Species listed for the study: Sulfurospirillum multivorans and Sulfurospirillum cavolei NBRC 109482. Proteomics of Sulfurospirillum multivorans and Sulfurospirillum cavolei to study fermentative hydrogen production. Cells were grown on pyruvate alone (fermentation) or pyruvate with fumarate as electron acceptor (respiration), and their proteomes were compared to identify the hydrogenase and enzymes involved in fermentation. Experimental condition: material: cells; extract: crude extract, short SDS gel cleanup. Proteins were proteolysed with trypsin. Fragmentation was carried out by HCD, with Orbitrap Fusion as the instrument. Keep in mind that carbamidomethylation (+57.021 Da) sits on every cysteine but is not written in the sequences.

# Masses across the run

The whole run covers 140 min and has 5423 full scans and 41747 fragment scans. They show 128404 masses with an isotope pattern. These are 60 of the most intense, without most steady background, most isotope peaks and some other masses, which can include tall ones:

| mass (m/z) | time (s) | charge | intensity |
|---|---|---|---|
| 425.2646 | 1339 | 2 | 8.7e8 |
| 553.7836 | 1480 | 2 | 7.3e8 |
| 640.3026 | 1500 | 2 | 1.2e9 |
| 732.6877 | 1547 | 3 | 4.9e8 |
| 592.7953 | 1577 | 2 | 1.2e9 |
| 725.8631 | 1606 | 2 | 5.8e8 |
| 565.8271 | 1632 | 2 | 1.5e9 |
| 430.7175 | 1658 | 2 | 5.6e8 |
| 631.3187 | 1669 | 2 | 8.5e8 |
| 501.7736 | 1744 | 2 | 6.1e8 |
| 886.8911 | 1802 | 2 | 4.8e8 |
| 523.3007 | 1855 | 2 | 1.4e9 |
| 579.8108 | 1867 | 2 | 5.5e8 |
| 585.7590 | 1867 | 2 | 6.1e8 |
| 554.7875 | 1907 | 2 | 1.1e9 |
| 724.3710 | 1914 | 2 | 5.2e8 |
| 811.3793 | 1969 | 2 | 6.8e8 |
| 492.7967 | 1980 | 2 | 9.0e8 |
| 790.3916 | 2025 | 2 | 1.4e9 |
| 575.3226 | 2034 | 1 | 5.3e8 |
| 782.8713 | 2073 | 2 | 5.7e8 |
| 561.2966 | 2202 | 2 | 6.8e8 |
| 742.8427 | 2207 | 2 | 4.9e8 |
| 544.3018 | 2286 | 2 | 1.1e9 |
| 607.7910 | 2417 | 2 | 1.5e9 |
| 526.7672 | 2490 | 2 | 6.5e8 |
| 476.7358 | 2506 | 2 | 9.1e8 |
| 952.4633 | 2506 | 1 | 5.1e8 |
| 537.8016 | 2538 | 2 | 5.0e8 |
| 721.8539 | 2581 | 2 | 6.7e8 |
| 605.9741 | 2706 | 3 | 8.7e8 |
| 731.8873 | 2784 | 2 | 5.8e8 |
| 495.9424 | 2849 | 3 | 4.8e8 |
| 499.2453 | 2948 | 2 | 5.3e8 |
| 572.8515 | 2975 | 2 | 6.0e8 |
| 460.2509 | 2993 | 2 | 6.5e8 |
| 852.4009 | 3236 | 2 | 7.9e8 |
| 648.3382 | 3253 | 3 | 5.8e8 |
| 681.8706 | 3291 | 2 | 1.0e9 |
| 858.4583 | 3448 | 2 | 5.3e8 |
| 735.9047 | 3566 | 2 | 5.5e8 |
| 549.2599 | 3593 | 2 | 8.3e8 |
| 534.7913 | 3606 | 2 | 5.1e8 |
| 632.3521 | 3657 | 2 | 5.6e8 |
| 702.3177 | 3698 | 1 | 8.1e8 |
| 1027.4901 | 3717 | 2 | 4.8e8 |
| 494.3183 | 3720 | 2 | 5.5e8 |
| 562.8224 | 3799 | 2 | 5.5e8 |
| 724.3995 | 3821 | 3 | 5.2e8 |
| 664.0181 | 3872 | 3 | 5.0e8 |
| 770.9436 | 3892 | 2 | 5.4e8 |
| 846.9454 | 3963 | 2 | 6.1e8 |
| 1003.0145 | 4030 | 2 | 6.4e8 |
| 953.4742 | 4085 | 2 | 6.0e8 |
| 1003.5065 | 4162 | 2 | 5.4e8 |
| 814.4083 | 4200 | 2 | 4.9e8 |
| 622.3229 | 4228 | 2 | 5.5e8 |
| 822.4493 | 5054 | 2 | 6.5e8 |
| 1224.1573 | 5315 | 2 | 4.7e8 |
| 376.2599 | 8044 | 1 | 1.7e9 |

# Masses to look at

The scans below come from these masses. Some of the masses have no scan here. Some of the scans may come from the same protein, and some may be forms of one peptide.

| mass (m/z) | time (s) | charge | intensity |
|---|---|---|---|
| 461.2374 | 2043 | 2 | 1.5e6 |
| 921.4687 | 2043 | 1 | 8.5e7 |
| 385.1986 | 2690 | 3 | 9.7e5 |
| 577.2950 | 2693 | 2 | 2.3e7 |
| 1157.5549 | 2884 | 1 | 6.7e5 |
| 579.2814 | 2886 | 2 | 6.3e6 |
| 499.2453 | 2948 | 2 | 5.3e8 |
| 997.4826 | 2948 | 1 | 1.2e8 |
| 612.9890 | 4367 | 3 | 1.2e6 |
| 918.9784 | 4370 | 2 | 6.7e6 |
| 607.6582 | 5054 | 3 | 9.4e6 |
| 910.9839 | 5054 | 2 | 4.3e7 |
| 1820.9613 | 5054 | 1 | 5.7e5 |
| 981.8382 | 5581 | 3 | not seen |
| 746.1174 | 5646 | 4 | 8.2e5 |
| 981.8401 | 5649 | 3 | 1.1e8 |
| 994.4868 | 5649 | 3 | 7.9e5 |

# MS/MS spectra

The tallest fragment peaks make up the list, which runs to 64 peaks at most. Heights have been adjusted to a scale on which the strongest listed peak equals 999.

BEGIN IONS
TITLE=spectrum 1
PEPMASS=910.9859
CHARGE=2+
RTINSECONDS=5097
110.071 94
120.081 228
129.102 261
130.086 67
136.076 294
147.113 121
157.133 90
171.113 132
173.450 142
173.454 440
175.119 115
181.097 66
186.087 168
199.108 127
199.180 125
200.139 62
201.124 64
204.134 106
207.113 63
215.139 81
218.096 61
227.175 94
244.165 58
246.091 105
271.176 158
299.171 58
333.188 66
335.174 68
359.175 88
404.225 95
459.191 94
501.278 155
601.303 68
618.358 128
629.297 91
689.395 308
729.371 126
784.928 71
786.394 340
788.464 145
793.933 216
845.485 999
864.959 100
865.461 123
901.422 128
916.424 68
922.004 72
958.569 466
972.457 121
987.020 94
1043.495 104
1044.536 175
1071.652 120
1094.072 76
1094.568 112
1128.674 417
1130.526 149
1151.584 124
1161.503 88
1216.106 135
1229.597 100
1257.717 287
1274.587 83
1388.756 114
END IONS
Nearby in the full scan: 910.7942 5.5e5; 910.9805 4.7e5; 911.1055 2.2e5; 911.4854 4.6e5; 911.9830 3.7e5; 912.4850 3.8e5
Assignment: FSPTMEGLLGVATLATGR, 99%
Protein: Aldehyde oxidoreductase (SMUL_2101, A0AA86AMD8)
Assignments: 120.08 -> F immonium; 175.12 -> y1; 207.11 -> a2; 333.19 -> y3; 404.23 -> y4; 459.19 -> int(PTME); 618.36 -> y6; 629.30 -> int(PTMEGL); 689.40 -> y7; 784.93 -> y16-H2O++; 788.46 -> y8; 793.93 -> y16++; 845.49 -> y9; 958.57 -> y10; 1071.65 -> y11; 1128.67 -> y12; 1257.72 -> y13; 1388.76 -> y14

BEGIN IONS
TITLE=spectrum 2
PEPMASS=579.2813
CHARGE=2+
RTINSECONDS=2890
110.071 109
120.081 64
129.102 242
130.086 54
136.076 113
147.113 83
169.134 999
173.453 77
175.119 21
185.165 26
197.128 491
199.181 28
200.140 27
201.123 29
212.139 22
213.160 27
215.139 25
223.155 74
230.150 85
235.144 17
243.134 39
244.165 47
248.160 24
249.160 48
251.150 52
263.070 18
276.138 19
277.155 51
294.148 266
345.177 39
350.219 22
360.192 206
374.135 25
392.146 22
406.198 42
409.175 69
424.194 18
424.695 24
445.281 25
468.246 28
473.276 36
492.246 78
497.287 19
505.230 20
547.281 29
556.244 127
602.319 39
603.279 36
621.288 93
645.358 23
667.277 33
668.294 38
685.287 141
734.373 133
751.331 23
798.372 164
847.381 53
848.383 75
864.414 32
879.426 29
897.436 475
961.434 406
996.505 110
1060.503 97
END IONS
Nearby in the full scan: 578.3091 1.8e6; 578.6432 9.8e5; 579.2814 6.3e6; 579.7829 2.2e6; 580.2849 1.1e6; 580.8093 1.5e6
Assignment: PVYLEFDM[Oxidation]K, 99%
Protein: Aldehyde oxidoreductase (SMUL_2101, A0AA86AMD8)
Assignments: 120.08 -> F immonium; 129.10 -> y1-H2O; 130.09 -> y1-NH3; 136.08 -> Y immonium; 147.11 -> y1; 169.13 -> a2; 197.13 -> b2; 215.14 -> int(LE-CO); 230.15 -> y2-CH4SO; 243.13 -> int(LE); 249.16 -> int(YL-CO); 263.07 -> int(DM[Oxidation]); 276.14 -> y2-H2O; 277.16 -> int(YL); 294.15 -> y2; 345.18 -> y3-CH4SO; 360.19 -> b3; 392.15 -> y3-NH3; 406.20 -> int(YLE); 409.18 -> y3; 445.28 -> a4; 473.28 -> b4; 492.25 -> y4-CH4SO; 505.23 -> int(LEFD); 547.28 -> precursor-CH4SO++; 556.24 -> y4; 602.32 -> b5; 621.29 -> y5-CH4SO; 667.28 -> y5-H2O; 685.29 -> y5; 734.37 -> y6-CH4SO; 798.37 -> y6; 864.41 -> b7; 897.44 -> y7-CH4SO; 961.43 -> y7; 996.51 -> y8-CH4SO; 1060.50 -> y8

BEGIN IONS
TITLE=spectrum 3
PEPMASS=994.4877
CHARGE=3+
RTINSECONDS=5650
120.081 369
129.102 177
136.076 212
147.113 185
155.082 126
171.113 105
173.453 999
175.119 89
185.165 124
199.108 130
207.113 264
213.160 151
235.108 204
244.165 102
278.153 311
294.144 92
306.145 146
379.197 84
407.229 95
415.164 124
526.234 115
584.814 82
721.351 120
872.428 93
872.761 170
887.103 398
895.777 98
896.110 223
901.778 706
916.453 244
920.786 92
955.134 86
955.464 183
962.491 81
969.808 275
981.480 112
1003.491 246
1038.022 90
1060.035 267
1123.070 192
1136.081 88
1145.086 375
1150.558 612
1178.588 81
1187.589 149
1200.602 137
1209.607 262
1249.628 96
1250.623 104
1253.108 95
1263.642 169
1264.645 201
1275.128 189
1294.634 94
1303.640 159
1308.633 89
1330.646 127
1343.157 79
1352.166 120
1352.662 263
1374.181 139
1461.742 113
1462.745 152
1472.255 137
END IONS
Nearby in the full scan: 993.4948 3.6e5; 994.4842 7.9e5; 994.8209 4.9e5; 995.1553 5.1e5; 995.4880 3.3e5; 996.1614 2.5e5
Assignment: FSPTMEGLLGVATLATGRPVYLEFDMK and a calcium ion in place of two protons (+37.947 Da), position not fixed by the fragments, 40% / another sequence or form, 60%
Protein: Aldehyde oxidoreductase (SMUL_2101, A0AA86AMD8), if the peptide is right
Assignments: 120.08 -> F immonium; 129.10 -> y1-H2O; 136.08 -> Y immonium; 147.11 -> y1; 207.11 -> a2; 235.11 -> b2; 278.15 -> y2; 916.45 -> y25+++; 1003.49 -> y18++; 1060.04 -> y19++; 1136.08 -> y21-H2O++; 1145.09 -> y21++; 1200.60 -> y22-H2O++; 1209.61 -> y22++; 1275.13 -> y23++; 1352.66 -> b25++; 1374.18 -> y25++

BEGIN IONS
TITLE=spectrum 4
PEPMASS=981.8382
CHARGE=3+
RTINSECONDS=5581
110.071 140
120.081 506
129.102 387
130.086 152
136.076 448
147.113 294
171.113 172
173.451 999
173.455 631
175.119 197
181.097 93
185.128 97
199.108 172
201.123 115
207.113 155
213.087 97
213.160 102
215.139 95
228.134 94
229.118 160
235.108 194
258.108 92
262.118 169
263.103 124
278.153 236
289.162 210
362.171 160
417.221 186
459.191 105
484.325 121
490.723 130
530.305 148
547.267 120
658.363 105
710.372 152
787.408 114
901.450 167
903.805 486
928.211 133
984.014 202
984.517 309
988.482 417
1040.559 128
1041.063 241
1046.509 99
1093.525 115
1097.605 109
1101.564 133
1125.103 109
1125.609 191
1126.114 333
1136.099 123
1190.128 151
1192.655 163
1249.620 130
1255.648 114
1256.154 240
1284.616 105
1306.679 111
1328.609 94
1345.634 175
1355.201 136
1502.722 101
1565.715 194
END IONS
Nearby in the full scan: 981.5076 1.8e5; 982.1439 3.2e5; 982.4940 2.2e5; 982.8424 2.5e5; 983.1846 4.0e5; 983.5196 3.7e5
Assignment: FSPTMEGLLGVATLATGRPVYLEFDMK, 90%
Protein: Aldehyde oxidoreductase (SMUL_2101, A0AA86AMD8)
Assignments: 120.08 -> F immonium; 129.10 -> y1-H2O; 130.09 -> y1-NH3; 136.08 -> Y immonium; 147.11 -> y1; 207.11 -> a2; 228.13 -> int(GVA); 235.11 -> b2; 262.12 -> y4-NH3++; 278.15 -> y2; 459.19 -> int(PTME); 903.81 -> y25+++; 984.52 -> y18++; 1041.06 -> y19++; 1097.61 -> y20++; 1126.11 -> y21++; 1256.15 -> y23++; 1306.68 -> y24++; 1355.20 -> y25++

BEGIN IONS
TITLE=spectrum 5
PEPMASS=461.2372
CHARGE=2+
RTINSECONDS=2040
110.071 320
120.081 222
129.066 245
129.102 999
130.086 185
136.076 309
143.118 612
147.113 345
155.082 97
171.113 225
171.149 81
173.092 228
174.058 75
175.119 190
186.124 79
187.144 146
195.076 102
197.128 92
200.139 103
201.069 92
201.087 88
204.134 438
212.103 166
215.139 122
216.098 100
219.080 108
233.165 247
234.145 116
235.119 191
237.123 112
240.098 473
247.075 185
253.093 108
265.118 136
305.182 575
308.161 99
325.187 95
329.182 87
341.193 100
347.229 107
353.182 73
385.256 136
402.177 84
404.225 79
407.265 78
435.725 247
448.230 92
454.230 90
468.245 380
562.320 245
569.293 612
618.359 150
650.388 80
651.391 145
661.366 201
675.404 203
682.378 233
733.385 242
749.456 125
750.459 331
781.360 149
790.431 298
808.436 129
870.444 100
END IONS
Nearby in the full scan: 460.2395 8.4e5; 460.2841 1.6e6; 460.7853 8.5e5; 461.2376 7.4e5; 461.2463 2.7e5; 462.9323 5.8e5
Assignment: [Gln->pyro-Glu]-QQITYTGK, 95%
Protein: Aldehyde oxidoreductase (SMUL_2101, A0AA86AMD8)
Assignments: 129.10 -> y1-H2O; 130.09 -> y1-NH3; 136.08 -> Y immonium; 147.11 -> y1; 186.12 -> y2-H2O; 204.13 -> y2; 212.10 -> a2; 240.10 -> b2; 305.18 -> y3; 325.19 -> a3; 353.18 -> b3; 454.23 -> b4; 468.25 -> y4; 569.29 -> y5; 682.38 -> y6
Probable second peptide in the scan: AEYFHDTLTQR (3+), giving 175.12 -> y1; 201.09 -> b2; 404.23 -> y3; 618.36 -> y5; 733.39 -> y6; 870.44 -> y7

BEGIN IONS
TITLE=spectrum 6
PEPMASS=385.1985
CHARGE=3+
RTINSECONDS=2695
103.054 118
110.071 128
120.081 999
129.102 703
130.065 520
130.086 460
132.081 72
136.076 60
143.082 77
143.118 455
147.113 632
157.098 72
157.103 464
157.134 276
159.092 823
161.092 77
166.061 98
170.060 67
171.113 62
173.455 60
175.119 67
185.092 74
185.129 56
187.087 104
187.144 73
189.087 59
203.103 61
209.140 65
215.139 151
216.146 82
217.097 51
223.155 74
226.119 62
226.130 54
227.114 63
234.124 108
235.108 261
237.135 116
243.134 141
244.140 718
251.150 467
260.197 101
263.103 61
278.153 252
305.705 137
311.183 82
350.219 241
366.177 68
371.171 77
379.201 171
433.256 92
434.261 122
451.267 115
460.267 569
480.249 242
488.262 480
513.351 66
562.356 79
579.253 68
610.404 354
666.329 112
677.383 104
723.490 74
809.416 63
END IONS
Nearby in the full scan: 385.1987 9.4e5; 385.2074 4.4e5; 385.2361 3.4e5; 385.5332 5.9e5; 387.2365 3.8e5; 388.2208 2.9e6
Assignment: RSPFWTTMK, 99%
Protein: Aldehyde oxidoreductase (SMUL_2101, A0AA86AMD8)
Assignments: 120.08 -> F immonium; 129.10 -> y1-H2O; 130.09 -> y1-NH3; 147.11 -> y1; 159.09 -> W immonium; 216.15 -> a2; 226.13 -> b2-H2O; 227.11 -> b2-NH3; 244.14 -> b2; 278.15 -> y2; 379.20 -> y3; 460.27 -> a4; 480.25 -> y4; 488.26 -> b4; 666.33 -> y5
Probable second peptide in the scan: LHVTFDFDKSTVK (4+), giving 251.15 -> b2; 350.22 -> b3; 434.26 -> y4; 451.27 -> b4; 562.36 -> y5; 677.38 -> y6

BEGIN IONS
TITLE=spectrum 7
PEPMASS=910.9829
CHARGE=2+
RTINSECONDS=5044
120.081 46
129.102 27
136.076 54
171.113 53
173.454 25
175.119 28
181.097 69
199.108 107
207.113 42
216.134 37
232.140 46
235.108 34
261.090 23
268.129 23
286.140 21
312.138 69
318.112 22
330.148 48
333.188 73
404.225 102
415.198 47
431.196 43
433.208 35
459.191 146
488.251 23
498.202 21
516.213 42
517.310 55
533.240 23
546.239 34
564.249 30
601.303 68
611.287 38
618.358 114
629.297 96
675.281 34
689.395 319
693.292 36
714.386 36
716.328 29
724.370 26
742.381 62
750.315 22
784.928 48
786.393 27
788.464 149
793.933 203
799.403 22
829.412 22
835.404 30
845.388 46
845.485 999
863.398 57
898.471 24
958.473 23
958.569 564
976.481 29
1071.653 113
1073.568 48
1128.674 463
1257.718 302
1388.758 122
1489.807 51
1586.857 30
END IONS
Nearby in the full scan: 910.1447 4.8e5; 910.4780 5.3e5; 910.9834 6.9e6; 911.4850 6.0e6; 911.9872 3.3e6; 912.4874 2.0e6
Same precursor as scan 1. Recurring here: scan 1's y8, y9, y10, y11, y12, y13, y14 and y16++.
Assignment: FSPTMEGLLGVATLATGR, 99%
Protein: Aldehyde oxidoreductase (SMUL_2101, A0AA86AMD8)
Assignments: 120.08 -> F immonium; 171.11 -> int(GL); 175.12 -> y1; 181.10 -> int(PT-H2O); 199.11 -> int(PT); 207.11 -> a2; 232.14 -> y2; 235.11 -> b2; 261.09 -> int(ME); 268.13 -> int(SPT-H2O); 286.14 -> int(SPT); 312.14 -> int(PTM-H2O); 318.11 -> int(MEG); 330.15 -> int(PTM); 333.19 -> y3; 404.23 -> y4; 415.20 -> b4-H2O; 431.20 -> int(MEGL); 433.21 -> b4; 459.19 -> int(PTME); 516.21 -> int(PTMEG); 517.31 -> y5; 546.24 -> b5-H2O; 564.25 -> b5; 618.36 -> y6; 629.30 -> int(PTMEGL); 675.28 -> b6-H2O; 689.40 -> y7; 693.29 -> b6; 750.32 -> b7; 784.93 -> y16-H2O++; 788.46 -> y8; 793.93 -> y16++; 835.40 -> a8; 845.39 -> b8-H2O; 845.49 -> y9; 863.40 -> b8; 958.47 -> b9-H2O; 958.57 -> y10; 976.48 -> b9; 1071.65 -> y11; 1128.67 -> y12; 1257.72 -> y13; 1388.76 -> y14; 1489.81 -> y15; 1586.86 -> y16

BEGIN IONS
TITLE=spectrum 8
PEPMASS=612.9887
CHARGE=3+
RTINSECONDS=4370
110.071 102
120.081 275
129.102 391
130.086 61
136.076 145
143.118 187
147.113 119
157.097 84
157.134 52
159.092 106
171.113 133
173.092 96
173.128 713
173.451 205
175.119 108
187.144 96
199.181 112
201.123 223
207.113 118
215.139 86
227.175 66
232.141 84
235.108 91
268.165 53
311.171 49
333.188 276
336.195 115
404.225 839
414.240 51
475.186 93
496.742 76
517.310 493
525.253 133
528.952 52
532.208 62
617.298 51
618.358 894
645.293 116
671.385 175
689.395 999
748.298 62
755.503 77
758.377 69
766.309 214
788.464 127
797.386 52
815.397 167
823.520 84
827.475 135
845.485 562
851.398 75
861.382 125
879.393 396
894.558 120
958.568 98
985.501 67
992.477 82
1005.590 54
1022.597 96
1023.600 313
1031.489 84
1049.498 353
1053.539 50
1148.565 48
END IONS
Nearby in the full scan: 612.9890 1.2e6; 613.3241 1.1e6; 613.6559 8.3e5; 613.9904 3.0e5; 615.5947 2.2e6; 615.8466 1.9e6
Against scan 1, this peptide measures about 15.99 Da heavier. Shared peaks include scan 1's y1, y3, y4, y6, y7, y8, y9 and y10.
Assignment: FSPTM[Oxidation]EGLLGVATLATGR, 95%
Protein: Aldehyde oxidoreductase (SMUL_2101, A0AA86AMD8)
Assignments: 120.08 -> F immonium; 129.10 -> int(GV-CO); 143.12 -> int(GL-CO); 157.10 -> int(GV); 171.11 -> int(GL); 173.09 -> int(AT); 175.12 -> y1; 187.14 -> int(TL-CO); 199.18 -> int(LL-CO); 207.11 -> a2; 215.14 -> int(TL); 227.18 -> int(LL); 232.14 -> y2; 235.11 -> b2; 333.19 -> y3; 336.20 -> y7-H2O++; 404.23 -> y4; 414.24 -> y9-H2O++; 475.19 -> int(PTM[Oxidation]E); 517.31 -> y5; 532.21 -> int(PTM[Oxidation]EG); 618.36 -> y6; 645.29 -> b6-CH4SO; 671.39 -> y7-H2O; 689.40 -> y7; 748.30 -> b7-H2O; 766.31 -> b7; 788.46 -> y8; 815.40 -> b8-CH4SO; 827.48 -> y9-H2O; 845.49 -> y9; 851.40 -> a8; 861.38 -> b8-H2O; 879.39 -> b8; 958.57 -> y10; 985.50 -> b10-CH4SO; 992.48 -> b9; 1031.49 -> b10-H2O; 1049.50 -> b10; 1148.57 -> b11

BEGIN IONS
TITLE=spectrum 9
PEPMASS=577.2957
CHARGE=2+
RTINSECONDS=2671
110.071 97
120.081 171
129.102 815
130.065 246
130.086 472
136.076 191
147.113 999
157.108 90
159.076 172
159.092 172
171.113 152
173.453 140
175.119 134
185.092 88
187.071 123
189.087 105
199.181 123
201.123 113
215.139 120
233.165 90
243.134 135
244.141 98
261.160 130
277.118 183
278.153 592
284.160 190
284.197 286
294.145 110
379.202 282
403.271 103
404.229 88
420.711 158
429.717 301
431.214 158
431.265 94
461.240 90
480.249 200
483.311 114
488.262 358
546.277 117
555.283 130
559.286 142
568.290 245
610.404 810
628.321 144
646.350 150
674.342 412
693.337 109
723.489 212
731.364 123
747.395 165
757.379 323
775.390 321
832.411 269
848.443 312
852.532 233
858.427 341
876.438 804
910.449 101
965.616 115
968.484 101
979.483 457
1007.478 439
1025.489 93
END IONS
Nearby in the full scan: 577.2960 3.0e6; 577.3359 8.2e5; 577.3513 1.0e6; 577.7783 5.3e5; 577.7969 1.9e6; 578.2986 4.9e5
Same neutral mass as scan 6, at another charge and at about the same time. Recurring here: that scan's b2, b4, y1, y2, y3 and y4.
Assignment: RSPFWTTMK, 99%
Protein: Aldehyde oxidoreductase (SMUL_2101, A0AA86AMD8)
Assignments: 120.08 -> F immonium; 129.10 -> y1-H2O; 130.09 -> y1-NH3; 147.11 -> y1; 159.09 -> W immonium; 185.09 -> int(SP); 244.14 -> b2; 278.15 -> y2; 379.20 -> y3; 429.72 -> b7-H2O++; 480.25 -> y4; 488.26 -> b4; 568.29 -> precursor-H2O++; 646.35 -> a5; 674.34 -> b5; 747.40 -> a6; 757.38 -> b6-H2O; 775.39 -> b6; 848.44 -> a7; 858.43 -> b7-H2O; 876.44 -> b7; 910.45 -> y7; 979.48 -> a8; 1007.48 -> b8

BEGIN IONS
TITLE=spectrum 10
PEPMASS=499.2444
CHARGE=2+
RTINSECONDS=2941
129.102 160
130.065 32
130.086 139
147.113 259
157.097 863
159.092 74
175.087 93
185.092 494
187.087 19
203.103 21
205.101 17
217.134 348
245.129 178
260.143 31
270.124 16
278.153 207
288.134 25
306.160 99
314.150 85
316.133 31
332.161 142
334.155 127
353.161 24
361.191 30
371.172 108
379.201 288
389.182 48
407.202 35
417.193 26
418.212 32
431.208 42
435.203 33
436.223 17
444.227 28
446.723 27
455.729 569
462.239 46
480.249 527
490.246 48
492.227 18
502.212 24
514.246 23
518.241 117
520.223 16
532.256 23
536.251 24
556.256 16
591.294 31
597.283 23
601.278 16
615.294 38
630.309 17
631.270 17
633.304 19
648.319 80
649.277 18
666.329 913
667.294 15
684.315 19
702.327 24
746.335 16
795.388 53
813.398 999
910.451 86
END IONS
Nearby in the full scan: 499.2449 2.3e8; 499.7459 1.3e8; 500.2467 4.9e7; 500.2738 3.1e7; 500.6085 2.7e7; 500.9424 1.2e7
Compared with scan 6, this peptide measures about 156.10 Da lighter. Shared peaks include that scan's y1, y2, y3, y4 and y5. Shifted by that mass: scan 6's b4 to 332.16 (b3 here).
Assignment: SPFWTTMK, 99%
Protein: Aldehyde oxidoreductase (SMUL_2101, A0AA86AMD8)
Assignments: 129.10 -> y1-H2O; 130.09 -> y1-NH3; 147.11 -> y1; 157.10 -> a2; 159.09 -> W immonium; 185.09 -> b2; 203.10 -> int(TT); 217.13 -> int(PF-CO); 245.13 -> int(PF); 260.14 -> y2-H2O; 270.12 -> int(WT-H2O); 278.15 -> y2; 288.13 -> int(WT); 306.16 -> int(FW-CO); 314.15 -> b3-H2O; 332.16 -> b3; 334.16 -> int(FW); 361.19 -> y3-H2O; 371.17 -> int(WTT-H2O); 379.20 -> y3; 389.18 -> int(WTT); 407.20 -> y6++; 417.19 -> int(FWT-H2O); 431.21 -> int(PFW); 435.20 -> int(FWT); 446.72 -> y7-H2O++; 455.73 -> y7++; 462.24 -> y4-H2O; 480.25 -> y4; 490.25 -> a4; 518.24 -> b4; 520.22 -> int(WTTM); 532.26 -> int(PFWT); 536.25 -> int(FWTT); 601.28 -> b5-H2O; 633.30 -> int(PFWTT); 648.32 -> y5-H2O; 666.33 -> y5; 702.33 -> b6-H2O; 795.39 -> y6-H2O; 813.40 -> y6; 910.45 -> y7

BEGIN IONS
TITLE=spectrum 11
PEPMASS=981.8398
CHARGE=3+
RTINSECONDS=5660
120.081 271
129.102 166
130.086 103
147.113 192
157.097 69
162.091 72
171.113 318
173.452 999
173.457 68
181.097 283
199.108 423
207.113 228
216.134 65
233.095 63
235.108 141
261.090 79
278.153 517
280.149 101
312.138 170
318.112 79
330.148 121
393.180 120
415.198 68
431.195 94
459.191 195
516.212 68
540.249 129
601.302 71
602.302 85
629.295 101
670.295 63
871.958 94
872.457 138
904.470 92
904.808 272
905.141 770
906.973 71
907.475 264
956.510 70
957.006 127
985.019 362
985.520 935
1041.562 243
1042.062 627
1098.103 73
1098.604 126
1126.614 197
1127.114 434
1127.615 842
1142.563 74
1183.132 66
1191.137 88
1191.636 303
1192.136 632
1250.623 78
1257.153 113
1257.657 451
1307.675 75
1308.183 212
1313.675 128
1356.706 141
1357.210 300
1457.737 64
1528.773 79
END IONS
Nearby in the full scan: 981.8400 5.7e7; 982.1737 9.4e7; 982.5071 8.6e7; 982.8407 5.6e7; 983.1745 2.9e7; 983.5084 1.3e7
The same precursor as scan 4. Shared peaks include scan 4's b2, y1 and y2.
Assignment: FSPTMEGLLGVATLATGRPVYLEFDMK, 60% / another sequence or form, 40%
Protein: Aldehyde oxidoreductase (SMUL_2101, A0AA86AMD8), if the peptide is right
Assignments: 120.08 -> F immonium; 129.10 -> y1-H2O; 130.09 -> y1-NH3; 147.11 -> y1; 207.11 -> a2; 235.11 -> b2; 278.15 -> y2; 393.18 -> y3; 415.20 -> b4-H2O; 540.25 -> y4

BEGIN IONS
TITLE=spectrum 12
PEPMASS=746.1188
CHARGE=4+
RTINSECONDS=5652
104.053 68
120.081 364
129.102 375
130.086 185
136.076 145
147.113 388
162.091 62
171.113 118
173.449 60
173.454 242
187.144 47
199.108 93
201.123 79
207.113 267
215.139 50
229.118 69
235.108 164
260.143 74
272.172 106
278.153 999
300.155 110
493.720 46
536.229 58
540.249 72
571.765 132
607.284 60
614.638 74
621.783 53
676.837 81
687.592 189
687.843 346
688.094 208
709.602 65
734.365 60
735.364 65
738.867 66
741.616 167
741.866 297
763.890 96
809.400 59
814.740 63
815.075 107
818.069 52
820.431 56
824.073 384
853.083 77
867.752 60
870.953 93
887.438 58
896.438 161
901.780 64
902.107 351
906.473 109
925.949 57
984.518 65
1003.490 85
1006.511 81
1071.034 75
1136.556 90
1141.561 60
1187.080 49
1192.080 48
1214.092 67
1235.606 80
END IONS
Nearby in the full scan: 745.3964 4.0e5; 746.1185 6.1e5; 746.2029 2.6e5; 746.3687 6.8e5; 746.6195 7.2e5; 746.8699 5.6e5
Assignment: FSPTMEGLLGVATLATGRPVYLEFDMK plus a calcium ion in place of two protons (+37.947 Da), site not determined, 40% / another sequence or form, 60%
Protein: Aldehyde oxidoreductase (SMUL_2101, A0AA86AMD8), if the peptide is right
Assignments: 104.05 -> M immonium; 120.08 -> F immonium; 129.10 -> y1-H2O; 130.09 -> y1-NH3; 136.08 -> Y immonium; 147.11 -> y1; 171.11 -> int(GL); 187.14 -> int(TL-CO); 199.11 -> int(PT); 207.11 -> a2; 215.14 -> int(TL); 235.11 -> b2; 260.14 -> y2-H2O; 278.15 -> y2; 540.25 -> y4; 687.59 -> y25++++; 687.84 -> y25++++ iso1; 688.09 -> y25++++ iso2; 741.62 -> precursor-H2O++++; 741.87 -> precursor-NH3++++; 763.89 -> y13++; 820.43 -> y14++; 870.95 -> y15++; 906.47 -> y16++; 984.52 -> y18++; 1141.56 -> y9

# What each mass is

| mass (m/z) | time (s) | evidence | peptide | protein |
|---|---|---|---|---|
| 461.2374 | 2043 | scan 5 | [Gln->pyro-Glu]-QQITYTGK | Aldehyde oxidoreductase (A0AA86AMD8) |
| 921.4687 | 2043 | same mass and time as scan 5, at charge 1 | [Gln->pyro-Glu]-QQITYTGK | Aldehyde oxidoreductase (A0AA86AMD8) |
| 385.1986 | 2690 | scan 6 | RSPFWTTMK | Aldehyde oxidoreductase (A0AA86AMD8) |
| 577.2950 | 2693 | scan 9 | RSPFWTTMK | Aldehyde oxidoreductase (A0AA86AMD8) |
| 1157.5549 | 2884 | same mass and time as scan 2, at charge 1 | PVYLEFDM[Oxidation]K | Aldehyde oxidoreductase (A0AA86AMD8) |
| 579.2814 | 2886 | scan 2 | PVYLEFDM[Oxidation]K | Aldehyde oxidoreductase (A0AA86AMD8) |
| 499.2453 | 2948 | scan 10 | SPFWTTMK | Aldehyde oxidoreductase (A0AA86AMD8) |
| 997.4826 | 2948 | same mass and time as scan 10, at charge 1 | SPFWTTMK | Aldehyde oxidoreductase (A0AA86AMD8) |
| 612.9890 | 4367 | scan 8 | FSPTM[Oxidation]EGLLGVATLATGR | Aldehyde oxidoreductase (A0AA86AMD8) |
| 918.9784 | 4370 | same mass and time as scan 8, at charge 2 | FSPTM[Oxidation]EGLLGVATLATGR | Aldehyde oxidoreductase (A0AA86AMD8) |
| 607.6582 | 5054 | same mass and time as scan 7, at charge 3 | FSPTMEGLLGVATLATGR | Aldehyde oxidoreductase (A0AA86AMD8) |
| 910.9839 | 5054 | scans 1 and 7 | FSPTMEGLLGVATLATGR | Aldehyde oxidoreductase (A0AA86AMD8) |
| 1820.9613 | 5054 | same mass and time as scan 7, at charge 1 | FSPTMEGLLGVATLATGR | Aldehyde oxidoreductase (A0AA86AMD8) |
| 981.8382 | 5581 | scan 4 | FSPTMEGLLGVATLATGRPVYLEFDMK | Aldehyde oxidoreductase (A0AA86AMD8) |
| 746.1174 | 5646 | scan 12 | FSPTMEGLLGVATLATGRPVYLEFDMK with a calcium ion in place of two protons (+37.947 Da) (unlocalised) (only a guess) | Aldehyde oxidoreductase (A0AA86AMD8), if the peptide is right |
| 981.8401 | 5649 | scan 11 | FSPTMEGLLGVATLATGRPVYLEFDMK (uncertain) | Aldehyde oxidoreductase (A0AA86AMD8), if the peptide is right |
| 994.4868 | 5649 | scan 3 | FSPTMEGLLGVATLATGRPVYLEFDMK plus a calcium ion in place of two protons (+37.947 Da), site not determined (only a guess) | Aldehyde oxidoreductase (A0AA86AMD8), if the peptide is right |

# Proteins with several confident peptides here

- Scans 1, 2, 4, 5, 6, 7, 8, 9 and 10: 6 peptides of Aldehyde oxidoreductase (SMUL_2101, A0AA86AMD8). These scans cover residues 424-467 of its 906 residues. Scans 3, 11 and 12 may belong here too.